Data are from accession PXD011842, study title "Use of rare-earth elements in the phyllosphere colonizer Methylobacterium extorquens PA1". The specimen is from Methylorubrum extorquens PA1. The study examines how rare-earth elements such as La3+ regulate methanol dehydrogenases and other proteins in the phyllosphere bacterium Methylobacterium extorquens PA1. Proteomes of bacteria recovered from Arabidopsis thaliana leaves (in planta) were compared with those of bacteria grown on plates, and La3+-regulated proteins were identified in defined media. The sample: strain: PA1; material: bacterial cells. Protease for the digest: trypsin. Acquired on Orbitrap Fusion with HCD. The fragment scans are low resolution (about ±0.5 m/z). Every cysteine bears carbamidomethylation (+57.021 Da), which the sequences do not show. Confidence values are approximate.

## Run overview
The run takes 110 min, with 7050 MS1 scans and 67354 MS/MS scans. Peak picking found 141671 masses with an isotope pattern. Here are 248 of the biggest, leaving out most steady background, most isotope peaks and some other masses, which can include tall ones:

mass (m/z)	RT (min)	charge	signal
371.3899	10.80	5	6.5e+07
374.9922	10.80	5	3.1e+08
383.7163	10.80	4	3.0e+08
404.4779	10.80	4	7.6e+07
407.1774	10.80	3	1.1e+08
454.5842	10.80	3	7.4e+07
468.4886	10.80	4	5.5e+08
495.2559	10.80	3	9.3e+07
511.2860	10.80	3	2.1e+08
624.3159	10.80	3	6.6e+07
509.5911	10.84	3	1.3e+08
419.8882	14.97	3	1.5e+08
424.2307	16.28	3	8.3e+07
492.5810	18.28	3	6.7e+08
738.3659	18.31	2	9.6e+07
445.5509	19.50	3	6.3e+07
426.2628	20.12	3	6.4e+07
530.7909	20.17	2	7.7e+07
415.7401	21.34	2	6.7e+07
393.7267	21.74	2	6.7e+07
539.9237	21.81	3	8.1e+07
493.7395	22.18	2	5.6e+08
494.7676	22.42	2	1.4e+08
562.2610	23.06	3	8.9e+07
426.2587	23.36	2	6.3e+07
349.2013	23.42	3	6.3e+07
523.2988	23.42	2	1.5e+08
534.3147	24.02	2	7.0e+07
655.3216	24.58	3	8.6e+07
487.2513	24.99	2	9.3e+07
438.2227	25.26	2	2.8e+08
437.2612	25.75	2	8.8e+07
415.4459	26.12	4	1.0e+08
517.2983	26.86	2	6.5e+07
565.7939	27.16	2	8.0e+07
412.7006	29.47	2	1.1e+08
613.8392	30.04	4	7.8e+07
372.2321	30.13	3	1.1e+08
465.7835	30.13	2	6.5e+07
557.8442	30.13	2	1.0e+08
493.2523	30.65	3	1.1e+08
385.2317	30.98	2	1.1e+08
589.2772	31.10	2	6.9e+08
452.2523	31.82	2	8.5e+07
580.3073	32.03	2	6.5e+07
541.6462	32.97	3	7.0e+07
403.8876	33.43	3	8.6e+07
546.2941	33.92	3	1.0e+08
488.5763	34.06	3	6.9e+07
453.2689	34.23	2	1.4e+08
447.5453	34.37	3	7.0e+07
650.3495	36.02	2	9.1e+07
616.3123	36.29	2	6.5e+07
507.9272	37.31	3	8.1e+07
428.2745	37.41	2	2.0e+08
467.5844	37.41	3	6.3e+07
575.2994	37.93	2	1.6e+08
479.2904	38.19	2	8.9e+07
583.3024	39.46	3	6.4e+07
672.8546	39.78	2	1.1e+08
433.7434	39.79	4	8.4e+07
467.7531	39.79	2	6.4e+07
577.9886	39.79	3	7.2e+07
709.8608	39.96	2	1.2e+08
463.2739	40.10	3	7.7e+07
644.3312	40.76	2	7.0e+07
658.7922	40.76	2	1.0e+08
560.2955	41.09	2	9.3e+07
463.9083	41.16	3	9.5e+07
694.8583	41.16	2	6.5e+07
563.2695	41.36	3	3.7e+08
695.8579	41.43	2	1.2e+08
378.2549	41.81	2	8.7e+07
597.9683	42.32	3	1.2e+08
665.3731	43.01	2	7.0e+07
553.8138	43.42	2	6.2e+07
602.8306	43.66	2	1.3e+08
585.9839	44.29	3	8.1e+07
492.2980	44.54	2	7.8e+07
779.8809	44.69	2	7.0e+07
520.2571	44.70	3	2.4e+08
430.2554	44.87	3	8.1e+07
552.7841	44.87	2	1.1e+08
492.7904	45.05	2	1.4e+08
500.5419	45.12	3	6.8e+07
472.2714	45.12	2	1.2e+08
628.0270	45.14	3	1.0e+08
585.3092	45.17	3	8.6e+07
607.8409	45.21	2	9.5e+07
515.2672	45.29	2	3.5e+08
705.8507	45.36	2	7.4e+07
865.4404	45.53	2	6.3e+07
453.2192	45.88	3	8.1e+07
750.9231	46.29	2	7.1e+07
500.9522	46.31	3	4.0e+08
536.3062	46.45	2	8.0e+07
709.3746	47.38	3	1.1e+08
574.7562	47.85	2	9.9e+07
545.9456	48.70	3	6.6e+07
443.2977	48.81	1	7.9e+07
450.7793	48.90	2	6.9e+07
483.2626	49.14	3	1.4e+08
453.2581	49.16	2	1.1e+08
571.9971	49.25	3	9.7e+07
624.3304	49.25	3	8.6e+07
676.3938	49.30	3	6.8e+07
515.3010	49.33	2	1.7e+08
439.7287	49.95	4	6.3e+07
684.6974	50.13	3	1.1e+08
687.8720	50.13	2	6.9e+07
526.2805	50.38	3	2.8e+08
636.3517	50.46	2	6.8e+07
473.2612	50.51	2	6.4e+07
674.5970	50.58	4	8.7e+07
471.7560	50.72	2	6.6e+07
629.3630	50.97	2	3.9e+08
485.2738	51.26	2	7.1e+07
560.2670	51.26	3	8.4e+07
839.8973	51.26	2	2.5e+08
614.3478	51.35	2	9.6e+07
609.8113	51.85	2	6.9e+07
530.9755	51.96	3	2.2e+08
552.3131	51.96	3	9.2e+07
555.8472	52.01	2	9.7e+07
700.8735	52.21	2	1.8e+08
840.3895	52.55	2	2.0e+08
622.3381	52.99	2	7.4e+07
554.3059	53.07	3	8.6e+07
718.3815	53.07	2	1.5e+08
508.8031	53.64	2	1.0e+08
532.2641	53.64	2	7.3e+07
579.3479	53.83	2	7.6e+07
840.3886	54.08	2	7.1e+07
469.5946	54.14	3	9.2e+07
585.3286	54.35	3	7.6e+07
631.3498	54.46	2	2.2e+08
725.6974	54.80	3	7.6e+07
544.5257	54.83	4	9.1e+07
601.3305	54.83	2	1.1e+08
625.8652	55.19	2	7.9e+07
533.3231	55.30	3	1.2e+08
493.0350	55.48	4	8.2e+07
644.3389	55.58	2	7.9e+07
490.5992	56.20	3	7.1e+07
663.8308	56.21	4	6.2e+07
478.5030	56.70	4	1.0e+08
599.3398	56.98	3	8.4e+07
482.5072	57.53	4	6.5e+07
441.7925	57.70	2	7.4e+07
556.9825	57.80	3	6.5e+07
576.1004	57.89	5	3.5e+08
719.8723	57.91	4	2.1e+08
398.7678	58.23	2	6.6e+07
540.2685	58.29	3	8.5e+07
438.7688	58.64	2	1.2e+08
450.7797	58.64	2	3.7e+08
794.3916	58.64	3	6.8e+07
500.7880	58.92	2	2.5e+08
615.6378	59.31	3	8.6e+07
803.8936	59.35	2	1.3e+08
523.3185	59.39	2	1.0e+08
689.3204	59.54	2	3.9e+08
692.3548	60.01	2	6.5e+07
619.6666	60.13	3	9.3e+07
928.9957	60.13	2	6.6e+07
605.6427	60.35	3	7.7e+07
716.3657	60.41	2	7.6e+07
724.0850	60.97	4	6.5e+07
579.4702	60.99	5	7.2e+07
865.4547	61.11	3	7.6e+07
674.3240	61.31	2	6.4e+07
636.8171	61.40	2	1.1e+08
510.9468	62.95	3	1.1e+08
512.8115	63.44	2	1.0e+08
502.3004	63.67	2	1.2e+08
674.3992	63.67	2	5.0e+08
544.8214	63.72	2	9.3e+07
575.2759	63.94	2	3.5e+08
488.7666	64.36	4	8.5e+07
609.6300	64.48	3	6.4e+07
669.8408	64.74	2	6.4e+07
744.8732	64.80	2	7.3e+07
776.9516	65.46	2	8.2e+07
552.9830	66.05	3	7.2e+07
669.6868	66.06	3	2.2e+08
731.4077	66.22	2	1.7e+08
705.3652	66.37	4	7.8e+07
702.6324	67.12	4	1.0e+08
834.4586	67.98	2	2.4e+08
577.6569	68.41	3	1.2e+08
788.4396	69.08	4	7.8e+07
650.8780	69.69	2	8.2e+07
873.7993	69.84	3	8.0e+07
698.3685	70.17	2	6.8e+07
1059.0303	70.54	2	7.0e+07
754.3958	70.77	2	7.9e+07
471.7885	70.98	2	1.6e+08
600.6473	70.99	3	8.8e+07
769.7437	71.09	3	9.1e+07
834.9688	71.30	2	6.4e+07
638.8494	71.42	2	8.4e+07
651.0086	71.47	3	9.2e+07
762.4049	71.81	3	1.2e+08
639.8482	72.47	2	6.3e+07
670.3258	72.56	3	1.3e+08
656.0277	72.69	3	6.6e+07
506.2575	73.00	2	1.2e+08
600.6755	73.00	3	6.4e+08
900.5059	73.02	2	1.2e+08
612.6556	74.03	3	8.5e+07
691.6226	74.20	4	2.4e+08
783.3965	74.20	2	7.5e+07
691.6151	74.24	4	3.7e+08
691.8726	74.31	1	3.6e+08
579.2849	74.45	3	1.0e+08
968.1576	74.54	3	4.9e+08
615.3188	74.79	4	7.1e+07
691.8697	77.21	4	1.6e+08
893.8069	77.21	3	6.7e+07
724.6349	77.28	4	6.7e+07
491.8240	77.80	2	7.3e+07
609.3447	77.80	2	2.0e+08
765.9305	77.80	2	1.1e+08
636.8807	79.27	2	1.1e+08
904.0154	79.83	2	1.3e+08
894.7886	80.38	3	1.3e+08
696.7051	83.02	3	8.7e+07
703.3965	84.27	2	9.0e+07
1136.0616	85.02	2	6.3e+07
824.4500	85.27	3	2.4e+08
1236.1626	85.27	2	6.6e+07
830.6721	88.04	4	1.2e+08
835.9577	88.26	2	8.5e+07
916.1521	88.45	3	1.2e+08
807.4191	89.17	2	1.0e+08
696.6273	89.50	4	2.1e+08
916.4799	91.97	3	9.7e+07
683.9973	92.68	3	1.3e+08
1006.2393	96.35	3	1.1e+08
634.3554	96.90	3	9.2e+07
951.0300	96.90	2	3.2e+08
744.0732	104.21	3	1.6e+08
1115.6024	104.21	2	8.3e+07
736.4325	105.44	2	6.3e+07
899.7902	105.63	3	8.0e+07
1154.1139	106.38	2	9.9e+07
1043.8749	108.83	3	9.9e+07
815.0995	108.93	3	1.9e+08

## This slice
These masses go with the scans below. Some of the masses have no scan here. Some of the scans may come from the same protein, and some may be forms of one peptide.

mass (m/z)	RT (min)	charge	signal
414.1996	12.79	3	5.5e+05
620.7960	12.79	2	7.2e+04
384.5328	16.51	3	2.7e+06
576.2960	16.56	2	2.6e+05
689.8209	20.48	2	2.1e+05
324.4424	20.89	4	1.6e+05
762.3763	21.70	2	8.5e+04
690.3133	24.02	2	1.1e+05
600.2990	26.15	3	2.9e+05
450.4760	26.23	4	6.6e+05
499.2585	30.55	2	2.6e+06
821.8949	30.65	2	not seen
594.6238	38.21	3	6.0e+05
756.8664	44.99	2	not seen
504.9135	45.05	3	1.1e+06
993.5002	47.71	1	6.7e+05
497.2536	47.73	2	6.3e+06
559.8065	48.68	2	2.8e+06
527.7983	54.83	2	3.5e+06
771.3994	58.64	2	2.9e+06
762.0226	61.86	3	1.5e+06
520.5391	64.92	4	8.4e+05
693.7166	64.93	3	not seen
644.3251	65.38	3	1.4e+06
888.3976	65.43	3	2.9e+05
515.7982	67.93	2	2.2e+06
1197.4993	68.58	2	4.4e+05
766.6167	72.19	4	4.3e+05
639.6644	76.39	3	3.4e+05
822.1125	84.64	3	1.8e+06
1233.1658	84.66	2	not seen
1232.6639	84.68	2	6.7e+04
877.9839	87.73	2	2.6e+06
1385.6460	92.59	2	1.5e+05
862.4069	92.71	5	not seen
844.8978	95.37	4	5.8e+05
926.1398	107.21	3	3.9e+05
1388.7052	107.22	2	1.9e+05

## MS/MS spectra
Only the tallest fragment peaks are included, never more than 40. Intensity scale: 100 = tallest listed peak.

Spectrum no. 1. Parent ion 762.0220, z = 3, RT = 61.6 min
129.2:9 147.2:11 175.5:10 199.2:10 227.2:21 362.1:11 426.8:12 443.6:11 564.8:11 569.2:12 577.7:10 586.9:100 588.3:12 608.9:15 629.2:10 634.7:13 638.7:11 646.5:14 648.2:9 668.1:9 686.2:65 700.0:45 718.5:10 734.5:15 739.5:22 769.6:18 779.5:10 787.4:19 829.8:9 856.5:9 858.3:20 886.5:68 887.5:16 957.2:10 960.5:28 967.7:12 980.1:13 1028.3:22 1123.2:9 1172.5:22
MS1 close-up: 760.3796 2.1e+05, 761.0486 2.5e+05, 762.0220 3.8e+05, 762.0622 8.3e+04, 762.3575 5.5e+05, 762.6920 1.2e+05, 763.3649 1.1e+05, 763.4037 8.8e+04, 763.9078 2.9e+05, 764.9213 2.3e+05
ID: IREDDASVPEPDGPFAYYSR
Match probability: 90%
Source protein: Oligopeptidase B (Mchl_0465, B7L0C3, Methylorubrum extorquens)
Matched peaks:
y4 588.3
y8 960.5
y10 1172.5
y10^2 586.9
y12^2 700.0
b5 629.2
b7 787.4

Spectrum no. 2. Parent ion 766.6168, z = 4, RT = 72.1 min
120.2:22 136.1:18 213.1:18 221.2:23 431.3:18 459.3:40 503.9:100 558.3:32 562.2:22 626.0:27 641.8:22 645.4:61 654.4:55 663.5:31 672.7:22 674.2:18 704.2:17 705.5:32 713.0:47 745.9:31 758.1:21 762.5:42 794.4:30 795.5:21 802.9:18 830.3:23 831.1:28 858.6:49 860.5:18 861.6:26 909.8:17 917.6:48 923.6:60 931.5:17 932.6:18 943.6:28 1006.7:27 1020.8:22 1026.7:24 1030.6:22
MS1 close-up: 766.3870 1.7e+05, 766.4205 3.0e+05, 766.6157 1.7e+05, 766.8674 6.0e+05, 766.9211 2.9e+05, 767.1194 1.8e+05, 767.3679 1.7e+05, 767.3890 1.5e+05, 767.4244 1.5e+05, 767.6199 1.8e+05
ID: HRLGTDQAQ[Deamidated]DTTVYEEPDPGFFVNIGR
Match probability: 45%
Close rivals: HRLGTDQ[Deamidated]AQDTTVYEEPDPGFFVNIGR (prob. 35%)
The site of the modification is ambiguous.
Source protein: Oligopeptidase B (Mchl_0465, B7L0C3, Methylorubrum extorquens)
Matched peaks under the best match:
y4 459.3
y5 558.3
y6 705.5
y8 909.8
y9 1006.7
y9^2 503.9
b10^2 562.2
b12^2 663.5
b13^2 713.0
b14^2 794.4
b16^2 923.6
p-H2O^4 762.5
immonium F 120.2
immonium Y 136.1

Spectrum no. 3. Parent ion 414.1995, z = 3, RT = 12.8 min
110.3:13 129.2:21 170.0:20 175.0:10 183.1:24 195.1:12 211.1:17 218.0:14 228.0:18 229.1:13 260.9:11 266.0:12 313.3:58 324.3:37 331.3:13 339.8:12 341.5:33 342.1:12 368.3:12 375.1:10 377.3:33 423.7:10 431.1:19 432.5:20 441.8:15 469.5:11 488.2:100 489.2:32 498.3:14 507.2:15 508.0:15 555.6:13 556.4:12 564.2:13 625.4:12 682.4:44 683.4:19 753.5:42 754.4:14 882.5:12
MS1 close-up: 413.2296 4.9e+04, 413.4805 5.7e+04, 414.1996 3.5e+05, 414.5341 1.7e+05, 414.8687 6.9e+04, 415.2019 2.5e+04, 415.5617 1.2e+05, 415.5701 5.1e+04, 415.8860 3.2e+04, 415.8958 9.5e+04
ID: INMEAGHGGAAGR
Match probability: 99%
Source protein: Oligopeptidase B (Mchl_0465, B7L0C3, Methylorubrum extorquens)
Matched peaks:
y1 175.0
y5 431.1
y7 625.4
y7^2 313.3
y8 682.4
y8^2 341.5
y10 882.5
y10^2 441.8
y11^2 507.2
y12^2 564.2
b2 228.0
b2-NH3 211.1
a3 331.3
b7-H2O^2 or y9-H2O^2 368.3
y9^2 or b7^2 377.3
y6 or b4 488.2
y9 or b7 753.5
y8 13C 683.4

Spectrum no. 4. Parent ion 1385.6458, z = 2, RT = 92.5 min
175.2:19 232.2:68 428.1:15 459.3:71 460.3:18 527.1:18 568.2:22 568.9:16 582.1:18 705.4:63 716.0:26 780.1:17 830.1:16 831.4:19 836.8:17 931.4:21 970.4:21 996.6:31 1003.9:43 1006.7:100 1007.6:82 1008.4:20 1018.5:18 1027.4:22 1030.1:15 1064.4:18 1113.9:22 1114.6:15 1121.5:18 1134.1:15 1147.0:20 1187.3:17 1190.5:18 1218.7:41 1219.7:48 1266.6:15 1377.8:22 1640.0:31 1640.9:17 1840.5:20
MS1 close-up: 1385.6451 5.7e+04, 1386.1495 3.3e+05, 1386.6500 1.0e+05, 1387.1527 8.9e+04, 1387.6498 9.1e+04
ID: LGTDQAQ[Deamidated]DTTVYEEPDPGFFVNIGR
Match probability: 65%
Close rivals: LGTDQ[Deamidated]AQDTTVYEEPDPGFFVNIGR (prob. 25%)
Source protein: Oligopeptidase B (Mchl_0465, B7L0C3, Methylorubrum extorquens)
Matched peaks under the best match:
y1 175.2
y2 232.2
y4 459.3
y6 705.4
y9 1006.7
y10 1121.5
y11 1218.7
y14 1640.0
b9 931.4
b11-NH3 1114.6
a12 1266.6
y4 13C 460.3
y14 13C 1640.9

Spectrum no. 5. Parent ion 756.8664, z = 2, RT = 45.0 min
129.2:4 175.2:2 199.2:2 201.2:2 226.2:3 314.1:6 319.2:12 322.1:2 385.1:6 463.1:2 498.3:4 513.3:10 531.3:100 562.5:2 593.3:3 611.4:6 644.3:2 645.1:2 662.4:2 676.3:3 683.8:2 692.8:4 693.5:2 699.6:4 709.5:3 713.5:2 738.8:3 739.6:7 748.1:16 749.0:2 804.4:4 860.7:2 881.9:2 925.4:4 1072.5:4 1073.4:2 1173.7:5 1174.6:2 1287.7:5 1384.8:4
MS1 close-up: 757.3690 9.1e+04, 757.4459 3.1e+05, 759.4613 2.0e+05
ID: KPNTFTDFVACGR
Match probability: 99%
Source protein: Oligopeptidase B (Mchl_0465, B7L0C3, Methylorubrum extorquens)
Matched peaks:
y1 175.2
y5 562.5
y6 709.5
y8 925.4
y9 1072.5
y10 1173.7
y11 1287.7
y11^2 644.3
y12 1384.8
y12^2 692.8
b2 226.2
b7 804.4
b3-H2O 322.1
p-H2O^2 748.1
y9 13C 1073.4
y10 13C 1174.6

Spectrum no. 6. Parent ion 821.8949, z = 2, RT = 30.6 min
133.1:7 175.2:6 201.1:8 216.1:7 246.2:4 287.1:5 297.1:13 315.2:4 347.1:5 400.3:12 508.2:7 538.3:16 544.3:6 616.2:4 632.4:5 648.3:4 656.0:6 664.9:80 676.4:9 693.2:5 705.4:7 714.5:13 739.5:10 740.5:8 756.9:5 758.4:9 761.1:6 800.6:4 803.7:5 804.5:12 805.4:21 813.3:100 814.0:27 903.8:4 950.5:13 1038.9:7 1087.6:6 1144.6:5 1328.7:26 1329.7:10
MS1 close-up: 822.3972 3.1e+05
ID: QSVPSGHEPADYVTR
Match probability: 99%
Source protein: Oligopeptidase B (Mchl_0465, B7L0C3, Methylorubrum extorquens)
Matched peaks:
y1 175.2
y8 950.5
y10 1144.6
y12 1328.7
y12^2 664.9
y13^2 714.5
b2 216.1
b3 315.2
y12-H2O^2 656.0
y13-H2O^2 705.4
b3-H2O 297.1
b7-NH3 676.4
b8-NH3 805.4
a3 287.1
b6-H2O or y4 538.3
b8-H2O or y7-NH3 804.5
p-H2O^2 813.3
y12 13C 1329.7

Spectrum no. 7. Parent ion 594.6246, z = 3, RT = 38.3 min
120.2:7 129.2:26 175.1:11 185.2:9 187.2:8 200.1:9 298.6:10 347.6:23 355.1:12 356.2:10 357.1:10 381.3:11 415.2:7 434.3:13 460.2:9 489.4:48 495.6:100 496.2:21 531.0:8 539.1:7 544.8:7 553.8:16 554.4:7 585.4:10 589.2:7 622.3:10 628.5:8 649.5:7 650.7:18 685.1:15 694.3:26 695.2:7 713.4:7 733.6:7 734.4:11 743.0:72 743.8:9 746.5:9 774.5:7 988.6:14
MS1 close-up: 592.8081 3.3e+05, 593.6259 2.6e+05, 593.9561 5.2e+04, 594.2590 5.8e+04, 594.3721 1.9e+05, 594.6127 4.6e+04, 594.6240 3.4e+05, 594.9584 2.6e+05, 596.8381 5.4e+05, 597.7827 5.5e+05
ID: [Gln->pyro-Glu]-QSVPSGHEPADYVTRR
Match probability: 99%
Source protein: Oligopeptidase B (Mchl_0465, B7L0C3, Methylorubrum extorquens)
Matched peaks:
y1 175.1
y5^2 347.6
y8^2 489.4
y9^2 553.8
y10^2 622.3
y11^2 650.7
y11^3 434.3
y13^2 743.0
y13^3 495.6
b6 539.1
y5 or y12^2 694.3

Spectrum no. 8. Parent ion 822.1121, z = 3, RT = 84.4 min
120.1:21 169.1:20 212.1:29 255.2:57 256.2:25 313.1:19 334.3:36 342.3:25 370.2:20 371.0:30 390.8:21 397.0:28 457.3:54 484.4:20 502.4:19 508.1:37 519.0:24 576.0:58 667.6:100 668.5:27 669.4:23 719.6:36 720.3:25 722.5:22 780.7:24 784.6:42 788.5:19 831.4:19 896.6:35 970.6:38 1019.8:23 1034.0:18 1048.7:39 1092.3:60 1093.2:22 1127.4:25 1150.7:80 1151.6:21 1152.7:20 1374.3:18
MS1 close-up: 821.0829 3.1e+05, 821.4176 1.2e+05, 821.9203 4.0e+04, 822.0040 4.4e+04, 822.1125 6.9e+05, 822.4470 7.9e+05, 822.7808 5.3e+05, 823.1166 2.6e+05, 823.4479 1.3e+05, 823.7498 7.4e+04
ID: GGPASGVFLQITADPSADLPIPGRK
Match probability: 90%
Source protein: Transaldolase (tal, A0A2N9AJL0, Methylorubrum extorquens)
Matched peaks:
y4 457.3
y6 667.6
y6^2 334.3
y7 780.7
y7^2 390.8
y11 1150.7
y11^2 576.0
y14^2 719.6
y17^2 896.6
y19^2 1019.8
y22^2 1127.4
y23^3 784.6
b3 212.1
b5 370.2
y3-H2O or a5 342.3
y16-H2O^2 or y16-NH3^2 831.4
immonium F 120.1
y6 13C 668.5
y11 13C 1151.6

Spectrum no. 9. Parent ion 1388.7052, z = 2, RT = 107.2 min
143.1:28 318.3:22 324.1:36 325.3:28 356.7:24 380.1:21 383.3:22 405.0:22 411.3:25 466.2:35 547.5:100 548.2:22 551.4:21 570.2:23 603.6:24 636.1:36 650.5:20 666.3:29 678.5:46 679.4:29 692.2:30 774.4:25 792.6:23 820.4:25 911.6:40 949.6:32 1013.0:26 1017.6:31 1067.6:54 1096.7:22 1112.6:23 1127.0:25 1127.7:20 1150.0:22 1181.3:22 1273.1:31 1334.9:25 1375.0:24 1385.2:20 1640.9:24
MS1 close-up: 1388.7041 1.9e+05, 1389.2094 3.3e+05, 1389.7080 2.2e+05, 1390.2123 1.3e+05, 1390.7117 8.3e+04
ID: GLSLDGSAPLLLYGYGSYGTLMPAGFR
Match probability: 60%
Source protein: a variant or close relative of Oligopeptidase B (Mchl_0465, B7L0C3, Methylorubrum extorquens), if the peptide is right
Matched peaks:
y5 547.5
y6 678.5
y9 949.6
y10 1112.6
y15^2 820.4
b10 911.6
y7-NH3 774.4
a2 143.1

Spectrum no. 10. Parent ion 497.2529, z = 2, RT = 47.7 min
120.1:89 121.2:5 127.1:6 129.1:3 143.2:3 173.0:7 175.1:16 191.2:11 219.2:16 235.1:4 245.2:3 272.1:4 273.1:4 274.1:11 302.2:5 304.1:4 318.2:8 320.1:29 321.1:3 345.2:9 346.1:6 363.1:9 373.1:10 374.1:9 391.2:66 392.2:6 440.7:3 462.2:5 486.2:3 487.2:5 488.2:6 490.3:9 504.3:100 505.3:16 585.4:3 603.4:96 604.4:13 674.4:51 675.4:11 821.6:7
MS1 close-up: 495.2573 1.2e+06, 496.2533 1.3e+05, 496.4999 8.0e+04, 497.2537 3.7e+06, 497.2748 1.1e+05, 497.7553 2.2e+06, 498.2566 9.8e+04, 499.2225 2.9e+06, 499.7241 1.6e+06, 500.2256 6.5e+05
ID: GDFAVLSER
Match probability: 99%
Source protein: Transaldolase (tal, A0A2N9AJL0, Methylorubrum extorquens)
Matched peaks:
y1 175.1
y2 304.1
y4 504.3
y5 603.4
y6 674.4
y7 821.6
b2 173.0
b3 320.1
b5 490.3
y4-H2O 486.2
y4-NH3 487.2
b4-H2O 373.1
a5 462.2
b4 or y3 391.2
p-H2O^2 488.2
immonium F 120.1
y4 13C 505.3
y5 13C 604.4
y6 13C 675.4

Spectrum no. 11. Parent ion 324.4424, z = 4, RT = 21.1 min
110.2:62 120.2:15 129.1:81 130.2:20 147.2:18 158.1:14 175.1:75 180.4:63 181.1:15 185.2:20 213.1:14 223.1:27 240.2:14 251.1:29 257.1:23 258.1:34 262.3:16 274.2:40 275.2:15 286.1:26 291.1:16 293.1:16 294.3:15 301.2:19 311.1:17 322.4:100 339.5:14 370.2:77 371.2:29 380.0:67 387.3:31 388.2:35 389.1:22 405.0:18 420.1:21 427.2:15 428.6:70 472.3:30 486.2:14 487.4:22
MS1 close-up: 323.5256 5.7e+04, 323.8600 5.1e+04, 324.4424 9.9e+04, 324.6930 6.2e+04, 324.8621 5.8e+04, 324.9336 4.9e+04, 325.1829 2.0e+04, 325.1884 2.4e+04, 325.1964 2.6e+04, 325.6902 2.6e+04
ID: HLHVLGNHLVR
Match probability: 99%
Source protein: Oligopeptidase B (Mchl_0465, B7L0C3, Methylorubrum extorquens)
Matched peaks:
y1 175.1
y2 274.2
y3 387.3
y7^2 405.0
b2 251.1
b3 388.2
b4 487.4
b5^2 301.2
b7^3 258.1
y1-NH3 158.1
a2 223.1
immonium H 110.2

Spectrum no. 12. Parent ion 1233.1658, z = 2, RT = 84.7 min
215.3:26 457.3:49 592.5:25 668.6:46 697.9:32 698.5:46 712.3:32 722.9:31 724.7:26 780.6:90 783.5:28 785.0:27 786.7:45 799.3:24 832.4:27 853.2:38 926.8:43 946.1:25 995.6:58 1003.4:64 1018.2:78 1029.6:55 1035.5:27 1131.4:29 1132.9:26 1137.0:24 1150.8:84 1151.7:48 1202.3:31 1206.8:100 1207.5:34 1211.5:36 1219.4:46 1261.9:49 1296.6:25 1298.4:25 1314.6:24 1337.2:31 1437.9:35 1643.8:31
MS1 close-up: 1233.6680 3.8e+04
ID: GGPASGVFLQITADPSADLPIPGRK as its M+1 isotope
Match probability: 90%
Source protein: Transaldolase (tal, A0A2N9AJL0, Methylorubrum extorquens)
Matched peaks:
y4 457.3
y7 780.6
y11 1150.8
y14 1437.9
b9 786.7
b14 1314.6
y10-H2O 1035.5
y11-H2O 1132.9
b14-H2O 1296.6
y11 13C 1151.7

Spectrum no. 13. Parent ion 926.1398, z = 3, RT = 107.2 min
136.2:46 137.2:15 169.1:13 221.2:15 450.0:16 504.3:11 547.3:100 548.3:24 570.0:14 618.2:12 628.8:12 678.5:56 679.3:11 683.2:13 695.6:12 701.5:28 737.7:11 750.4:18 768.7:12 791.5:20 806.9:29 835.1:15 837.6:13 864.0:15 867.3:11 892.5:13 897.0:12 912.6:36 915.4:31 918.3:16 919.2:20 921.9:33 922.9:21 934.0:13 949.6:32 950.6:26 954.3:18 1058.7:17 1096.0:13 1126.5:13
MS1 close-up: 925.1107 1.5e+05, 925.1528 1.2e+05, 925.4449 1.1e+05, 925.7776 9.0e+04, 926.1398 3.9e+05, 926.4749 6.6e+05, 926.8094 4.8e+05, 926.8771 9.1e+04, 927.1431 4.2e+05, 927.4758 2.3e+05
ID: GLSLDGSAPLLLYGYGSYGTLMPAGFR
Match probability: 90%
Source protein: a variant or close relative of Oligopeptidase B (Mchl_0465, B7L0C3, Methylorubrum extorquens)
Matched peaks:
y5 547.3
y6 678.5
y7 791.5
y8 892.5
y9 949.6
y12^2 628.8
b8 or y13-H2O^2 701.5
immonium Y 136.2
y5 13C 548.3
y6 13C 679.3

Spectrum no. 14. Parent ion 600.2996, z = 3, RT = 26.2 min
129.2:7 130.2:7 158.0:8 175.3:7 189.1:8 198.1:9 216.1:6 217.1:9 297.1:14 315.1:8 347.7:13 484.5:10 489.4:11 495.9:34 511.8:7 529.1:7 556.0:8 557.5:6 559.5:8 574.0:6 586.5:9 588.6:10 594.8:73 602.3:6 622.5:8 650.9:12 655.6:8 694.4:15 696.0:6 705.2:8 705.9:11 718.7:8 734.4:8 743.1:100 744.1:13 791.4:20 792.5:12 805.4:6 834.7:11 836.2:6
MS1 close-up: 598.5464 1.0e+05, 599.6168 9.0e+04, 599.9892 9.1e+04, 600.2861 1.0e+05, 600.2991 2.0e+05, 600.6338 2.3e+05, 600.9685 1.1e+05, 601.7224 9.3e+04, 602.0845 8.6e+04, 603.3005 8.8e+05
Relative to scan 7, this peptide measures about 17.03 Da heavier. Shared peaks include scan 7's y1, y8^2, y10^2, y11^2 and y13^2.
ID: QSVPSGHEPADYVTRR
Match probability: 99%
Source protein: Oligopeptidase B (Mchl_0465, B7L0C3, Methylorubrum extorquens)
Matched peaks:
y1 175.3
y8^2 489.4
y10^2 622.5
y11^2 650.9
y13^2 743.1
y15^2 836.2
b2 216.1
b3 315.1
y6-H2O 791.4
b2-H2O 198.1
b3-H2O 297.1
b8-NH3 805.4
y5^2 or b7^2 347.7
b10^2 or y13^3 495.9
y5 or y12^2 694.4

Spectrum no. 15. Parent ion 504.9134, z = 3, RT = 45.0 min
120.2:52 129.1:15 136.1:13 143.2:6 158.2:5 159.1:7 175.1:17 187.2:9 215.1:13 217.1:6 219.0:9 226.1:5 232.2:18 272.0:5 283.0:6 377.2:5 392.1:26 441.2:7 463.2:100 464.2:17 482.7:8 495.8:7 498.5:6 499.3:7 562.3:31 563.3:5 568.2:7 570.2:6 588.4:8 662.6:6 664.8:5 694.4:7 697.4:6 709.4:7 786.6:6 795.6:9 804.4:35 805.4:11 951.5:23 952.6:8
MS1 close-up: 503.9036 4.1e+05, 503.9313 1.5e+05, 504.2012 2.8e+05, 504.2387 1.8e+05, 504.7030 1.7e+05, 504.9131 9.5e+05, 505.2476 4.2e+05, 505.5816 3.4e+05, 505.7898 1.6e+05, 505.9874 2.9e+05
The same neutral mass as scan 5, at another charge and at about the same time. The peaks in common include that scan's b2, b7, y1, y5 and y6.
ID: KPNTFTDFVACGR
Match probability: 99%
Source protein: Oligopeptidase B (Mchl_0465, B7L0C3, Methylorubrum extorquens)
Matched peaks:
y1 175.1
y2 232.2
y3 392.1
y4 463.2
y5 562.3
y6 709.4
b2 226.1
b4 441.2
b5 588.4
b7 804.4
b8 951.5
y2-NH3 215.1
b5-H2O 570.2
immonium F 120.2
y4 13C 464.2
y5 13C 563.3
b7 13C 805.4
b8 13C 952.6

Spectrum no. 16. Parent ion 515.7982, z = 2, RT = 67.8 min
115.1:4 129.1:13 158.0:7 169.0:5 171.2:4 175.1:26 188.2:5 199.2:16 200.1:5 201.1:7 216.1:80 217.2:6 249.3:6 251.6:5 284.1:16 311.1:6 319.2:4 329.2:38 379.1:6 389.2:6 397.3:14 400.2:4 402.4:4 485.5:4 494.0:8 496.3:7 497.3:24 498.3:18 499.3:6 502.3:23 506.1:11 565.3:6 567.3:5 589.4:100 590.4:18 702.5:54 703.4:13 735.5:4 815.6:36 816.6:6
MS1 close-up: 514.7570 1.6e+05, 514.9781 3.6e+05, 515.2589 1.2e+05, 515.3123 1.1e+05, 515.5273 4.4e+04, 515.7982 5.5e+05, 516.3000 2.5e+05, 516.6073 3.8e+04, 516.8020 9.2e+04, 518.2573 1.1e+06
ID: TNLLSLVDR
Match probability: 99%
Source protein: Oligopeptidase B (Mchl_0465, B7L0C3, Methylorubrum extorquens)
Matched peaks:
y1 175.1
y3 389.2
y4 502.3
y4^2 251.6
y5 589.4
y6 702.5
y7 815.6
b2 216.1
b3 329.2
y1-NH3 158.0
b2-NH3 199.2
b3-H2O 311.1
a2 188.2
y5 13C 590.4
y6 13C 703.4
y7 13C 816.6

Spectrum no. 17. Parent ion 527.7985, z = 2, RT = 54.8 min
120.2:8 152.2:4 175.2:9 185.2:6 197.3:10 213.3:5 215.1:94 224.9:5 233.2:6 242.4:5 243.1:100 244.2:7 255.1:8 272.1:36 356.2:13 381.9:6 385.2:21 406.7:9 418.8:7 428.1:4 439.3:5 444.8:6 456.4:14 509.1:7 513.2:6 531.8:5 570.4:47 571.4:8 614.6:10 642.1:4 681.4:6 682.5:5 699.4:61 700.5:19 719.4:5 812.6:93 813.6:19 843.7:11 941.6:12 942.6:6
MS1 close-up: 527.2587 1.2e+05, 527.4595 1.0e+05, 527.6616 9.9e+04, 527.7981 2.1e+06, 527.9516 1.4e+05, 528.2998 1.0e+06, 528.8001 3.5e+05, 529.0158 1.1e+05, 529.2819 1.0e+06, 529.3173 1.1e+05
ID: LELENALPR
Match probability: 99%
Source protein: Oligopeptidase B (Mchl_0465, B7L0C3, Methylorubrum extorquens)
Matched peaks:
y1 175.2
y2 272.1
y3 385.2
y4 456.4
y5 570.4
y6 699.4
y7 812.6
y7^2 406.7
y8 941.6
b2 243.1
b3 356.2
y2-NH3 255.1
y4-NH3 439.3
y6-H2O 681.4
a2 215.1
y6 13C 700.5
y7 13C 813.6
y8 13C 942.6

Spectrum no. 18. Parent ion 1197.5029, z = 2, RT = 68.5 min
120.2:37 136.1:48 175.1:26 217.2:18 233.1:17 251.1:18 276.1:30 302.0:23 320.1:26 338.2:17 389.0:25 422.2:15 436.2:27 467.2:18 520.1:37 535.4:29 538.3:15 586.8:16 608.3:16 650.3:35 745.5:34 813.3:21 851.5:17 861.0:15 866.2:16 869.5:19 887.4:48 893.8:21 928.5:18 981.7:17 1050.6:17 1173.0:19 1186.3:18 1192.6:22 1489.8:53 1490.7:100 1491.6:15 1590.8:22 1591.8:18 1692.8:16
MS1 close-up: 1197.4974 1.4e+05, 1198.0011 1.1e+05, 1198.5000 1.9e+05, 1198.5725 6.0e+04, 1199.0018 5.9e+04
ID: FSYSSMTTPAETYDYDCVTR
Match probability: 90%
Source protein: Oligopeptidase B (Mchl_0465, B7L0C3, Methylorubrum extorquens)
Matched peaks:
y1 175.1
y2 276.1
y4 535.4
y5 650.3
y6 813.3
y7 928.5
y9 1192.6
y12 1489.8
y12^2 745.5
y13 1590.8
b2-H2O 217.2
b4-H2O 467.2
b8-H2O 887.4
immonium Y 136.1
y13 13C 1591.8

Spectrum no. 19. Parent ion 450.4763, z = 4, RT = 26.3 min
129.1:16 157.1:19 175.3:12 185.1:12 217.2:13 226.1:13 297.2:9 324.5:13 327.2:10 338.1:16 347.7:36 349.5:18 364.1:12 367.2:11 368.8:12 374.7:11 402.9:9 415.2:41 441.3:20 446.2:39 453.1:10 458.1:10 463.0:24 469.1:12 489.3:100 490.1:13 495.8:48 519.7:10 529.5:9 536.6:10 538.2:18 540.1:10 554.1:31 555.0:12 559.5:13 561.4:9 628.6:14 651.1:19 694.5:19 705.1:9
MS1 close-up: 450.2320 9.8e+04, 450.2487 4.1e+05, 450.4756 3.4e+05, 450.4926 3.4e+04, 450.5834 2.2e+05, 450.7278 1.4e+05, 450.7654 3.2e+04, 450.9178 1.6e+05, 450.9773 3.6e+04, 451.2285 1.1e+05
The same neutral mass as scan 14, at another charge and at about the same time. The peaks in common include that scan's y1, y8^2 and y11^2.
ID: QSVPSGHEPADYVTRR
Match probability: 99%
Source protein: Oligopeptidase B (Mchl_0465, B7L0C3, Methylorubrum extorquens)
Matched peaks:
y1 175.3
y8^2 489.3
y9^2 554.1
y11^2 651.1
y1-H2O 157.1
b3-H2O 297.2
b6-H2O 538.2
b8-H2O^2 402.9
y10^3 or y3-NH3 415.2
b10^2 or y13^3 495.8
y5 or y12^2 694.5
p-H2O^4 446.2

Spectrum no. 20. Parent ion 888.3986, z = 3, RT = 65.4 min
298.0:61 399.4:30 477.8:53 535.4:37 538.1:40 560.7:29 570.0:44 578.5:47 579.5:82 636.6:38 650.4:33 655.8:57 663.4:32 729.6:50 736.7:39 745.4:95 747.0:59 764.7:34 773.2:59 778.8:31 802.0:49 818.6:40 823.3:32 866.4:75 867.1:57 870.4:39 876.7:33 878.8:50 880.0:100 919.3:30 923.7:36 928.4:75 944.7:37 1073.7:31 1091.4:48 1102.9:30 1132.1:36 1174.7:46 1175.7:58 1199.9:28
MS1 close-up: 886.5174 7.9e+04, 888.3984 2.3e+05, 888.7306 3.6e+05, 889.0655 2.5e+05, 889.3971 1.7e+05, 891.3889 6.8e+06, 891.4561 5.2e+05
Compared with scan 18, this peptide measures about 269.18 Da heavier. Recurring here: that scan's y4, y5, y7 and y12^2.
ID: IRFSYSSMTTPAETYDYDCVTR
Match probability: 90%
Source protein: Oligopeptidase B (Mchl_0465, B7L0C3, Methylorubrum extorquens)
Matched peaks:
y4 535.4
y5 650.4
y7 928.4
y8 1091.4
y12^2 745.4
b9 1073.7
b10 1174.7
b11^2 636.6
b13^2 736.7
b3-H2O 399.4

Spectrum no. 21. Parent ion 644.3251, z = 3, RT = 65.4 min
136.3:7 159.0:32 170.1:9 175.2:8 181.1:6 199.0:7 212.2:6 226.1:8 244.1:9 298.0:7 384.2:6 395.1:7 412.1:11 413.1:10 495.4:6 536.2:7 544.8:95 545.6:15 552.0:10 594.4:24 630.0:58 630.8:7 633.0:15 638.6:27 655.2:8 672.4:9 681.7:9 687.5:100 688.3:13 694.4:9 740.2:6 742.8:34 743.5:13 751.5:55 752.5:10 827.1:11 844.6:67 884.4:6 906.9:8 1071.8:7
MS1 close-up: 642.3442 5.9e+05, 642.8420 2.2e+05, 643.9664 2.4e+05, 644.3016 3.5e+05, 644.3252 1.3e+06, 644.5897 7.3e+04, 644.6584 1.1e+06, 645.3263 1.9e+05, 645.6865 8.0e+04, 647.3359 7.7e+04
ID: ENWQDAVPYRPGVMIR
Match probability: 90%
Source protein: Oligopeptidase B (Mchl_0465, B7L0C3, Methylorubrum extorquens)
Matched peaks:
y1 175.2
y6 672.4
y9^2 544.8
y10^2 594.4
y11^2 630.0
y12^2 687.5
y13^2 751.5
y14^2 844.6
b2 244.1
b9^2 552.0
b2-H2O 226.1
b3-H2O 412.1
b5-H2O or y6-NH3 655.2
p-H2O^3 638.6
immonium Y 136.3
immonium W 159.0

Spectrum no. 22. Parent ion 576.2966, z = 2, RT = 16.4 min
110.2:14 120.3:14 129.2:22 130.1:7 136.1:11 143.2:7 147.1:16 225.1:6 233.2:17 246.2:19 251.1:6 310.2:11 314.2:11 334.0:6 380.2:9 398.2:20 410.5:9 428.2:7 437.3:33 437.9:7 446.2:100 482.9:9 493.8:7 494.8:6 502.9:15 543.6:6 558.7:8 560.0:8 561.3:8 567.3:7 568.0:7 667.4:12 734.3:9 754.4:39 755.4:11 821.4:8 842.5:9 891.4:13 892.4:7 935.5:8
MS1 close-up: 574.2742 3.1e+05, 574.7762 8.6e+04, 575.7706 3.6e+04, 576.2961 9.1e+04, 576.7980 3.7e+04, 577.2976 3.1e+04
ID: FLHSTGQAYK
Match probability: 99%
Source protein: Transaldolase (tal, A0A2N9AJL0, Methylorubrum extorquens)
Matched peaks:
y1 147.1
y2 310.2
y6 667.4
y6^2 334.0
y7 754.4
y8 891.4
y8^2 446.2
y9^2 502.9
b3 398.2
b8 842.5
y1-H2O 129.2
y8-H2O^2 437.3
y9-H2O^2 493.8
b3-H2O 380.2
a2 233.2
p-H2O^2 567.3
immonium H 110.2
immonium Y 136.1
y7 13C 755.4
y8 13C 892.4

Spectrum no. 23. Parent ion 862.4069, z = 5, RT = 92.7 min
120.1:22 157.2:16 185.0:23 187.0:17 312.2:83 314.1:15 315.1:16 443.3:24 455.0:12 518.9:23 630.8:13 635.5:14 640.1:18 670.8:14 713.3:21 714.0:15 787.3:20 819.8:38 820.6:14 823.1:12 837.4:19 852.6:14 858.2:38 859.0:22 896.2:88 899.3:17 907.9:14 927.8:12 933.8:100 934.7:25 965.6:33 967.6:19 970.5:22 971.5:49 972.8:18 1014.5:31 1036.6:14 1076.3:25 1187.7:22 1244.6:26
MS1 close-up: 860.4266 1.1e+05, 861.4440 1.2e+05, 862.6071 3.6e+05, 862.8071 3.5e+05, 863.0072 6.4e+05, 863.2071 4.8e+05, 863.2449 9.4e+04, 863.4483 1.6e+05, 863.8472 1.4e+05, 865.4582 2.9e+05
ID: IAEEPEDGEIGEQILLDGDREGEGLAFFEIAGAAHSDDHR
Match probability: 99%
Source protein: Oligopeptidase B (Mchl_0465, B7L0C3, Methylorubrum extorquens)
Matched peaks:
y2 312.2
y5^2 315.1
y7 837.4
y8^2 455.0
y9 965.6
y10 1036.6
y10^2 518.9
y12^2 640.1
y23^3 819.8
y25^3 896.2
y26^3 933.8
y27^3 971.5
b3 314.1
b4 443.3
b9 970.5
b12^2 635.5
a2 or y1-H2O 157.2
immonium F 120.1

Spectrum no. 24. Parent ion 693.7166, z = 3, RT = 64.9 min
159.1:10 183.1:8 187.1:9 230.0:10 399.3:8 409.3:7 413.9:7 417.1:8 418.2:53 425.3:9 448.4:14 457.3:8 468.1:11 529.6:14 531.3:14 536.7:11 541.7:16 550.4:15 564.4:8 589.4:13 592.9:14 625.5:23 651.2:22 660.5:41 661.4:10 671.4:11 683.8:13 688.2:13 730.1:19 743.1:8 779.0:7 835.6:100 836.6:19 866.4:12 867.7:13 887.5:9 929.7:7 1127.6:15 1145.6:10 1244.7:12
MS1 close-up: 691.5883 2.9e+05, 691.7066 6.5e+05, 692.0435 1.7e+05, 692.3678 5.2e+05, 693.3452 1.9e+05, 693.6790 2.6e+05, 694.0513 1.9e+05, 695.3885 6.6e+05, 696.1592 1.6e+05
ID: RLFATAPDGESVPISLLHR
Match probability: 99%
Source protein: Oligopeptidase B (Mchl_0465, B7L0C3, Methylorubrum extorquens)
Matched peaks:
y3 425.3
y5 625.5
y7 835.6
y7^2 418.2
b5 589.4
b6 660.5
b9 929.7
b11 1145.6
b12 1244.7
b13^2 671.4
y7-H2O^2 409.3
b3-H2O 399.3
b11-H2O 1127.6
b11-H2O^2 564.4
y8^2 or y13-H2O^3 468.1
p-H2O^3 688.2
b6 13C 661.4
y7 13C 836.6

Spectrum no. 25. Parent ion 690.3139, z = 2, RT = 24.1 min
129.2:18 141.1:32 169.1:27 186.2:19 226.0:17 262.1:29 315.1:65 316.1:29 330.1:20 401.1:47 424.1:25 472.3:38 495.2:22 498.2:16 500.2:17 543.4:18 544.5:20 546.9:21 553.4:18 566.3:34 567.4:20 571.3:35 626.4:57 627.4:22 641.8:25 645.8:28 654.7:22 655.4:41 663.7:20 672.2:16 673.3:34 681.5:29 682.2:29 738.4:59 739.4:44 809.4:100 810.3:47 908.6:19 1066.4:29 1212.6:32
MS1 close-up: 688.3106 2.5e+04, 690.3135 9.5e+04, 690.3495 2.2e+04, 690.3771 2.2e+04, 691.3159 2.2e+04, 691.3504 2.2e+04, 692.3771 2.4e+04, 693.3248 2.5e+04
ID: APSTDVAGN[Deamidated]GGHPQA
Match probability: 90%
Source protein: Lipoprotein signal peptidase (lspA, A9W565, Methylorubrum extorquens)
Matched peaks:
y3 315.1
y6 566.3
y8 738.4
y9 809.4
y10 908.6
b2 169.1
b5 472.3
b6 571.3
b6-H2O 553.4
a2 141.1
a6 543.4
b14^2 or y14-H2O^2 645.8
p-H2O^2 681.5
y9 13C 810.3

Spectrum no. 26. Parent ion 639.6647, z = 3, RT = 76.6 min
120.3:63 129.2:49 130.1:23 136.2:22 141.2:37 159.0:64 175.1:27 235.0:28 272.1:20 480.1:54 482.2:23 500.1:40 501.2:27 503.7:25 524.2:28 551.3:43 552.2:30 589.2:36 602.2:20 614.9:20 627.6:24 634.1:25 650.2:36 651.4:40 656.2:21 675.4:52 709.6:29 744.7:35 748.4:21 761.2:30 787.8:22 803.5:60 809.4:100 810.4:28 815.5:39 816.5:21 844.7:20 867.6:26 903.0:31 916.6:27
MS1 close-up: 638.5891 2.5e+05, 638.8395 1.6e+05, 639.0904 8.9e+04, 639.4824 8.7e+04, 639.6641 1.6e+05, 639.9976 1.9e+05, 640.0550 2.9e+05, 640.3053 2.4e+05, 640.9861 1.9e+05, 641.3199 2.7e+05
ID: RVEDPFAWLKAENWR
Match probability: 99%
Source protein: Oligopeptidase B (Mchl_0465, B7L0C3, Methylorubrum extorquens)
Matched peaks:
y1 175.1
y5 675.4
y6 803.5
y7 916.6
y11^2 709.6
b7 815.5
a1 129.2
p-H2O^3 634.1
immonium F 120.3
immonium W 159.0
b7 13C 816.5

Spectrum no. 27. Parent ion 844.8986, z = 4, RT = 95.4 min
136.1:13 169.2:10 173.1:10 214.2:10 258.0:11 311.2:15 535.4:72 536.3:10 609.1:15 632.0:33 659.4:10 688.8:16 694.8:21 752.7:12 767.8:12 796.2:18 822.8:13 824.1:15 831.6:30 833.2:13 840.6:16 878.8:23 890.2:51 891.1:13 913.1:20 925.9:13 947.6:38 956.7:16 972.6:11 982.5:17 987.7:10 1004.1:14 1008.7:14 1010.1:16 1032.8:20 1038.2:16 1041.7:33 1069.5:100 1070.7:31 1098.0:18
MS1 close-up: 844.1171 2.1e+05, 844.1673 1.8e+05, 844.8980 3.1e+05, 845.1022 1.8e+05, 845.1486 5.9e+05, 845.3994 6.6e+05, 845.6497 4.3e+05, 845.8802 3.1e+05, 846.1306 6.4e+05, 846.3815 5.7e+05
ID: DMKGEEHTVSFAEEAYSLGLLPGYEFETAR
Match probability: 90%
Source protein: Oligopeptidase B (Mchl_0465, B7L0C3, Methylorubrum extorquens)
Matched peaks:
y8 972.6
y9 1069.5
y9^2 535.4
y26^3 982.5
b14^2 796.2
b15^2 831.6
b16^2 913.1
b16^3 609.1
b17^2 956.7
b19^2 1041.7
b19^3 694.8
b20^2 1098.0
b17-H2O^2 947.6
b18-H2O^2 1004.1
p-H2O^4 840.6
immonium Y 136.1
y9 13C 1070.7

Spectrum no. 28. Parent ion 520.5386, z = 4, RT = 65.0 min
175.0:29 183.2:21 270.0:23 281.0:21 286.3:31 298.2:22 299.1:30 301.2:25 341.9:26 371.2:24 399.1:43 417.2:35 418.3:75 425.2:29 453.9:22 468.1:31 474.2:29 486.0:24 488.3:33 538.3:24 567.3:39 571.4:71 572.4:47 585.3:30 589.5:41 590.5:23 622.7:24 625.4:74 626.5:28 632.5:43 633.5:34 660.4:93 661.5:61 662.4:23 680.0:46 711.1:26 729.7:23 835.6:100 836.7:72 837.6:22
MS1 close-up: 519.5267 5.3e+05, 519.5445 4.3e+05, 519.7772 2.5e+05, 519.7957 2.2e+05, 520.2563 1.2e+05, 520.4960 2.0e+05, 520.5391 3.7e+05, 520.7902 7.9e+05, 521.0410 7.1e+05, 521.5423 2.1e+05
Same neutral mass as scan 24, at another charge and at about the same time. Recurring here: that scan's b5, b6, y3, y5, y7 and y7^2.
ID: RLFATAPDGESVPISLLHR
Match probability: 99%
Source protein: Oligopeptidase B (Mchl_0465, B7L0C3, Methylorubrum extorquens)
Matched peaks:
y1 175.0
y3 425.2
y4 538.3
y5 625.4
y7 835.6
y7^2 418.3
y13^3 474.2
b2 270.0
b3 417.2
b4 488.3
b5 589.5
b6 660.4
b12^2 622.7
b5-H2O 571.4
y5 13C 626.5

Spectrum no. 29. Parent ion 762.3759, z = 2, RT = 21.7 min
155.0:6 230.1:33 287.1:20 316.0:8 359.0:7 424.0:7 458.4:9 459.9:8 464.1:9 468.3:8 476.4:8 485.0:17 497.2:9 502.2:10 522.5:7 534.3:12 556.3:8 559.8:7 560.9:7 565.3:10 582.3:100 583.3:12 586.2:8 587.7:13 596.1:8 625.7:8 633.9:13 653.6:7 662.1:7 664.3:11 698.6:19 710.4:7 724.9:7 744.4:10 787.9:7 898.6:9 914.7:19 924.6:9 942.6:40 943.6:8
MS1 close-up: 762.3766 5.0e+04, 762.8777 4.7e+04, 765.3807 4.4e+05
ID: ATERQPTGTPPTGPN
Match probability: 90%
Source protein: WD-40 repeat protein (Mchl_3070, B7KRH2, Methylorubrum extorquens)
Matched peaks:
y2 230.1
y3 287.1
y5 485.0
y6 582.3
b4 458.4
b5 586.2
b9 942.6
y5-NH3 468.3
y6-NH3 565.3
b2-H2O 155.0
b9-H2O 924.6
y6 13C 583.3
b9 13C 943.6

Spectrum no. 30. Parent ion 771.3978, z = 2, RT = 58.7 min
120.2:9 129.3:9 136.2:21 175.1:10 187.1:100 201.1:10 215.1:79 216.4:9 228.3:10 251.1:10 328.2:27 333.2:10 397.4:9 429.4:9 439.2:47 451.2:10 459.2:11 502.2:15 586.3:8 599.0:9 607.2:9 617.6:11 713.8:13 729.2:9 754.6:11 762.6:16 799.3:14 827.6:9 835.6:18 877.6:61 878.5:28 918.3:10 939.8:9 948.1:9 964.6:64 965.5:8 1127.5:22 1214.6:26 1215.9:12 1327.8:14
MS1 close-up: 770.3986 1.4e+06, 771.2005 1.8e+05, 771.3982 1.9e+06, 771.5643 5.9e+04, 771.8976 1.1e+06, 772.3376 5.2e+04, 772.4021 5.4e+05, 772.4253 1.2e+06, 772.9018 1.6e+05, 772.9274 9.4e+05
ID: TILSYSPYDNVAAK
Match probability: 99%
Source protein: Oligopeptidase B (Mchl_0465, B7L0C3, Methylorubrum extorquens)
Matched peaks:
y5 502.2
y6 617.6
y8 877.6
y8^2 439.2
y9 964.6
y10 1127.5
y11 1214.6
y12 1327.8
b2 215.1
b3 328.2
y1-H2O 129.3
y2-NH3 201.1
y11-H2O^2 599.0
b4-H2O 397.4
a2 187.1
immonium Y 136.2
y8 13C 878.5
y9 13C 965.5

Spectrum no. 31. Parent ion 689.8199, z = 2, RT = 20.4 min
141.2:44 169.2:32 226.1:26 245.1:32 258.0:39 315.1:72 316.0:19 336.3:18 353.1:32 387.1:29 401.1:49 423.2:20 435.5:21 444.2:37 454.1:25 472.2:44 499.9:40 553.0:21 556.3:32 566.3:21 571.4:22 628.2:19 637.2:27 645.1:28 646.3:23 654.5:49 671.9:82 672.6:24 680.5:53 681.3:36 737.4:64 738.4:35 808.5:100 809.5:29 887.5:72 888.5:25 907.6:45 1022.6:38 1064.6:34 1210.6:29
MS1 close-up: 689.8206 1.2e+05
Relative to scan 25, the neutral mass is about 0.99 Da lighter. The peaks in common include that scan's b2, b5, b6, y3 and y6.
ID: APSTDVAGNGGHPQA
Match probability: 99%
Source protein: Lipoprotein signal peptidase (lspA, A9W565, Methylorubrum extorquens)
Matched peaks:
y3 315.1
y6 566.3
y7 680.5
y8 737.4
y9 808.5
y10 907.6
y11 1022.6
y13 1210.6
y14^2 654.5
b2 169.2
b5 472.2
b6 571.4
b12 1064.6
a2 141.2
y8 13C 738.4
y9 13C 809.5

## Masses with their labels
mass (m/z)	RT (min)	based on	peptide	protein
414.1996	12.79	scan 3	INMEAGHGGAAGR	Oligopeptidase B (B7L0C3)
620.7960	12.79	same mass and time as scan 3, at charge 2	INMEAGHGGAAGR	Oligopeptidase B (B7L0C3)
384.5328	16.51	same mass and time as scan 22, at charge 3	FLHSTGQAYK	tal
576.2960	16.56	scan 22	FLHSTGQAYK	tal
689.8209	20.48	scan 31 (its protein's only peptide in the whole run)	APSTDVAGNGGHPQA	lspA (rests on one peptide)
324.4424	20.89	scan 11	HLHVLGNHLVR	Oligopeptidase B (B7L0C3)
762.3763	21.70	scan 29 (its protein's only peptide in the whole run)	ATERQPTGTPPTGPN	WD-40 repeat protein (B7KRH2) (rests on one peptide)
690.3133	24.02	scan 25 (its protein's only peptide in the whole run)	APSTDVAGN[Deamidated]GGHPQA	lspA (rests on one peptide)
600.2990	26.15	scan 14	QSVPSGHEPADYVTRR	Oligopeptidase B (B7L0C3)
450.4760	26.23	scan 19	QSVPSGHEPADYVTRR	Oligopeptidase B (B7L0C3)
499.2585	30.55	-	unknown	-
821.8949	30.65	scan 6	QSVPSGHEPADYVTR	Oligopeptidase B (B7L0C3)
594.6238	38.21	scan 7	[Gln->pyro-Glu]-QSVPSGHEPADYVTRR	Oligopeptidase B (B7L0C3)
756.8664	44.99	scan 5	KPNTFTDFVACGR	Oligopeptidase B (B7L0C3)
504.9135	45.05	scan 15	KPNTFTDFVACGR	Oligopeptidase B (B7L0C3)
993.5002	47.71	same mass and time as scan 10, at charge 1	GDFAVLSER	tal
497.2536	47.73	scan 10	GDFAVLSER	tal
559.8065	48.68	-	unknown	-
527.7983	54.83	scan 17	LELENALPR	Oligopeptidase B (B7L0C3)
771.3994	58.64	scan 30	TILSYSPYDNVAAK	Oligopeptidase B (B7L0C3)
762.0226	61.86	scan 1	IREDDASVPEPDGPFAYYSR	Oligopeptidase B (B7L0C3)
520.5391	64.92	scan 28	RLFATAPDGESVPISLLHR	Oligopeptidase B (B7L0C3)
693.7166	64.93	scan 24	RLFATAPDGESVPISLLHR	Oligopeptidase B (B7L0C3)
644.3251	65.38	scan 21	ENWQDAVPYRPGVMIR	Oligopeptidase B (B7L0C3)
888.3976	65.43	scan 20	IRFSYSSMTTPAETYDYDCVTR	Oligopeptidase B (B7L0C3)
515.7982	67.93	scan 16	TNLLSLVDR	Oligopeptidase B (B7L0C3)
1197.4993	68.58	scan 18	FSYSSMTTPAETYDYDCVTR	Oligopeptidase B (B7L0C3)
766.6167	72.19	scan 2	HRLGTDQAQ[Deamidated]DTTVYEEPDPGFFVNIGR (site uncertain)	Oligopeptidase B (B7L0C3)
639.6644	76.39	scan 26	RVEDPFAWLKAENWR	Oligopeptidase B (B7L0C3)
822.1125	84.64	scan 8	GGPASGVFLQITADPSADLPIPGRK	tal
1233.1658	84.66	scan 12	GGPASGVFLQITADPSADLPIPGRK as its M+1 isotope	tal
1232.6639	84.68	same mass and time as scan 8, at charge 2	GGPASGVFLQITADPSADLPIPGRK	tal
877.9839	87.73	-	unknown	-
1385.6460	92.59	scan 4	LGTDQAQ[Deamidated]DTTVYEEPDPGFFVNIGR (uncertain)	Oligopeptidase B (B7L0C3)
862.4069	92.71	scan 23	IAEEPEDGEIGEQILLDGDREGEGLAFFEIAGAAHSDDHR	Oligopeptidase B (B7L0C3)
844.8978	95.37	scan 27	DMKGEEHTVSFAEEAYSLGLLPGYEFETAR	Oligopeptidase B (B7L0C3)
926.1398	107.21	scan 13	GLSLDGSAPLLLYGYGSYGTLMPAGFR	a variant or close relative of Oligopeptidase B (B7L0C3)
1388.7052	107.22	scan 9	GLSLDGSAPLLLYGYGSYGTLMPAGFR (uncertain)	a variant or close relative of Oligopeptidase B (B7L0C3), if the peptide is right

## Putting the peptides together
- Scans 1, 2, 3, 4, 5, 6, 7, 11, 13, 14, 15, 16, 17, 18, 19, 20, 21, 23, 24, 26, 27, 28 and 30: 19 peptides of Oligopeptidase B (Mchl_0465, B7L0C3, Methylorubrum extorquens) or of its close relatives. Scan 9 may belong here too.
- Scans 8, 10, 12 and 22: 3 peptides of Transaldolase (tal, A0A2N9AJL0, Methylorubrum extorquens). These scans cover residues 855-889 and 902-910 of its 941 residues.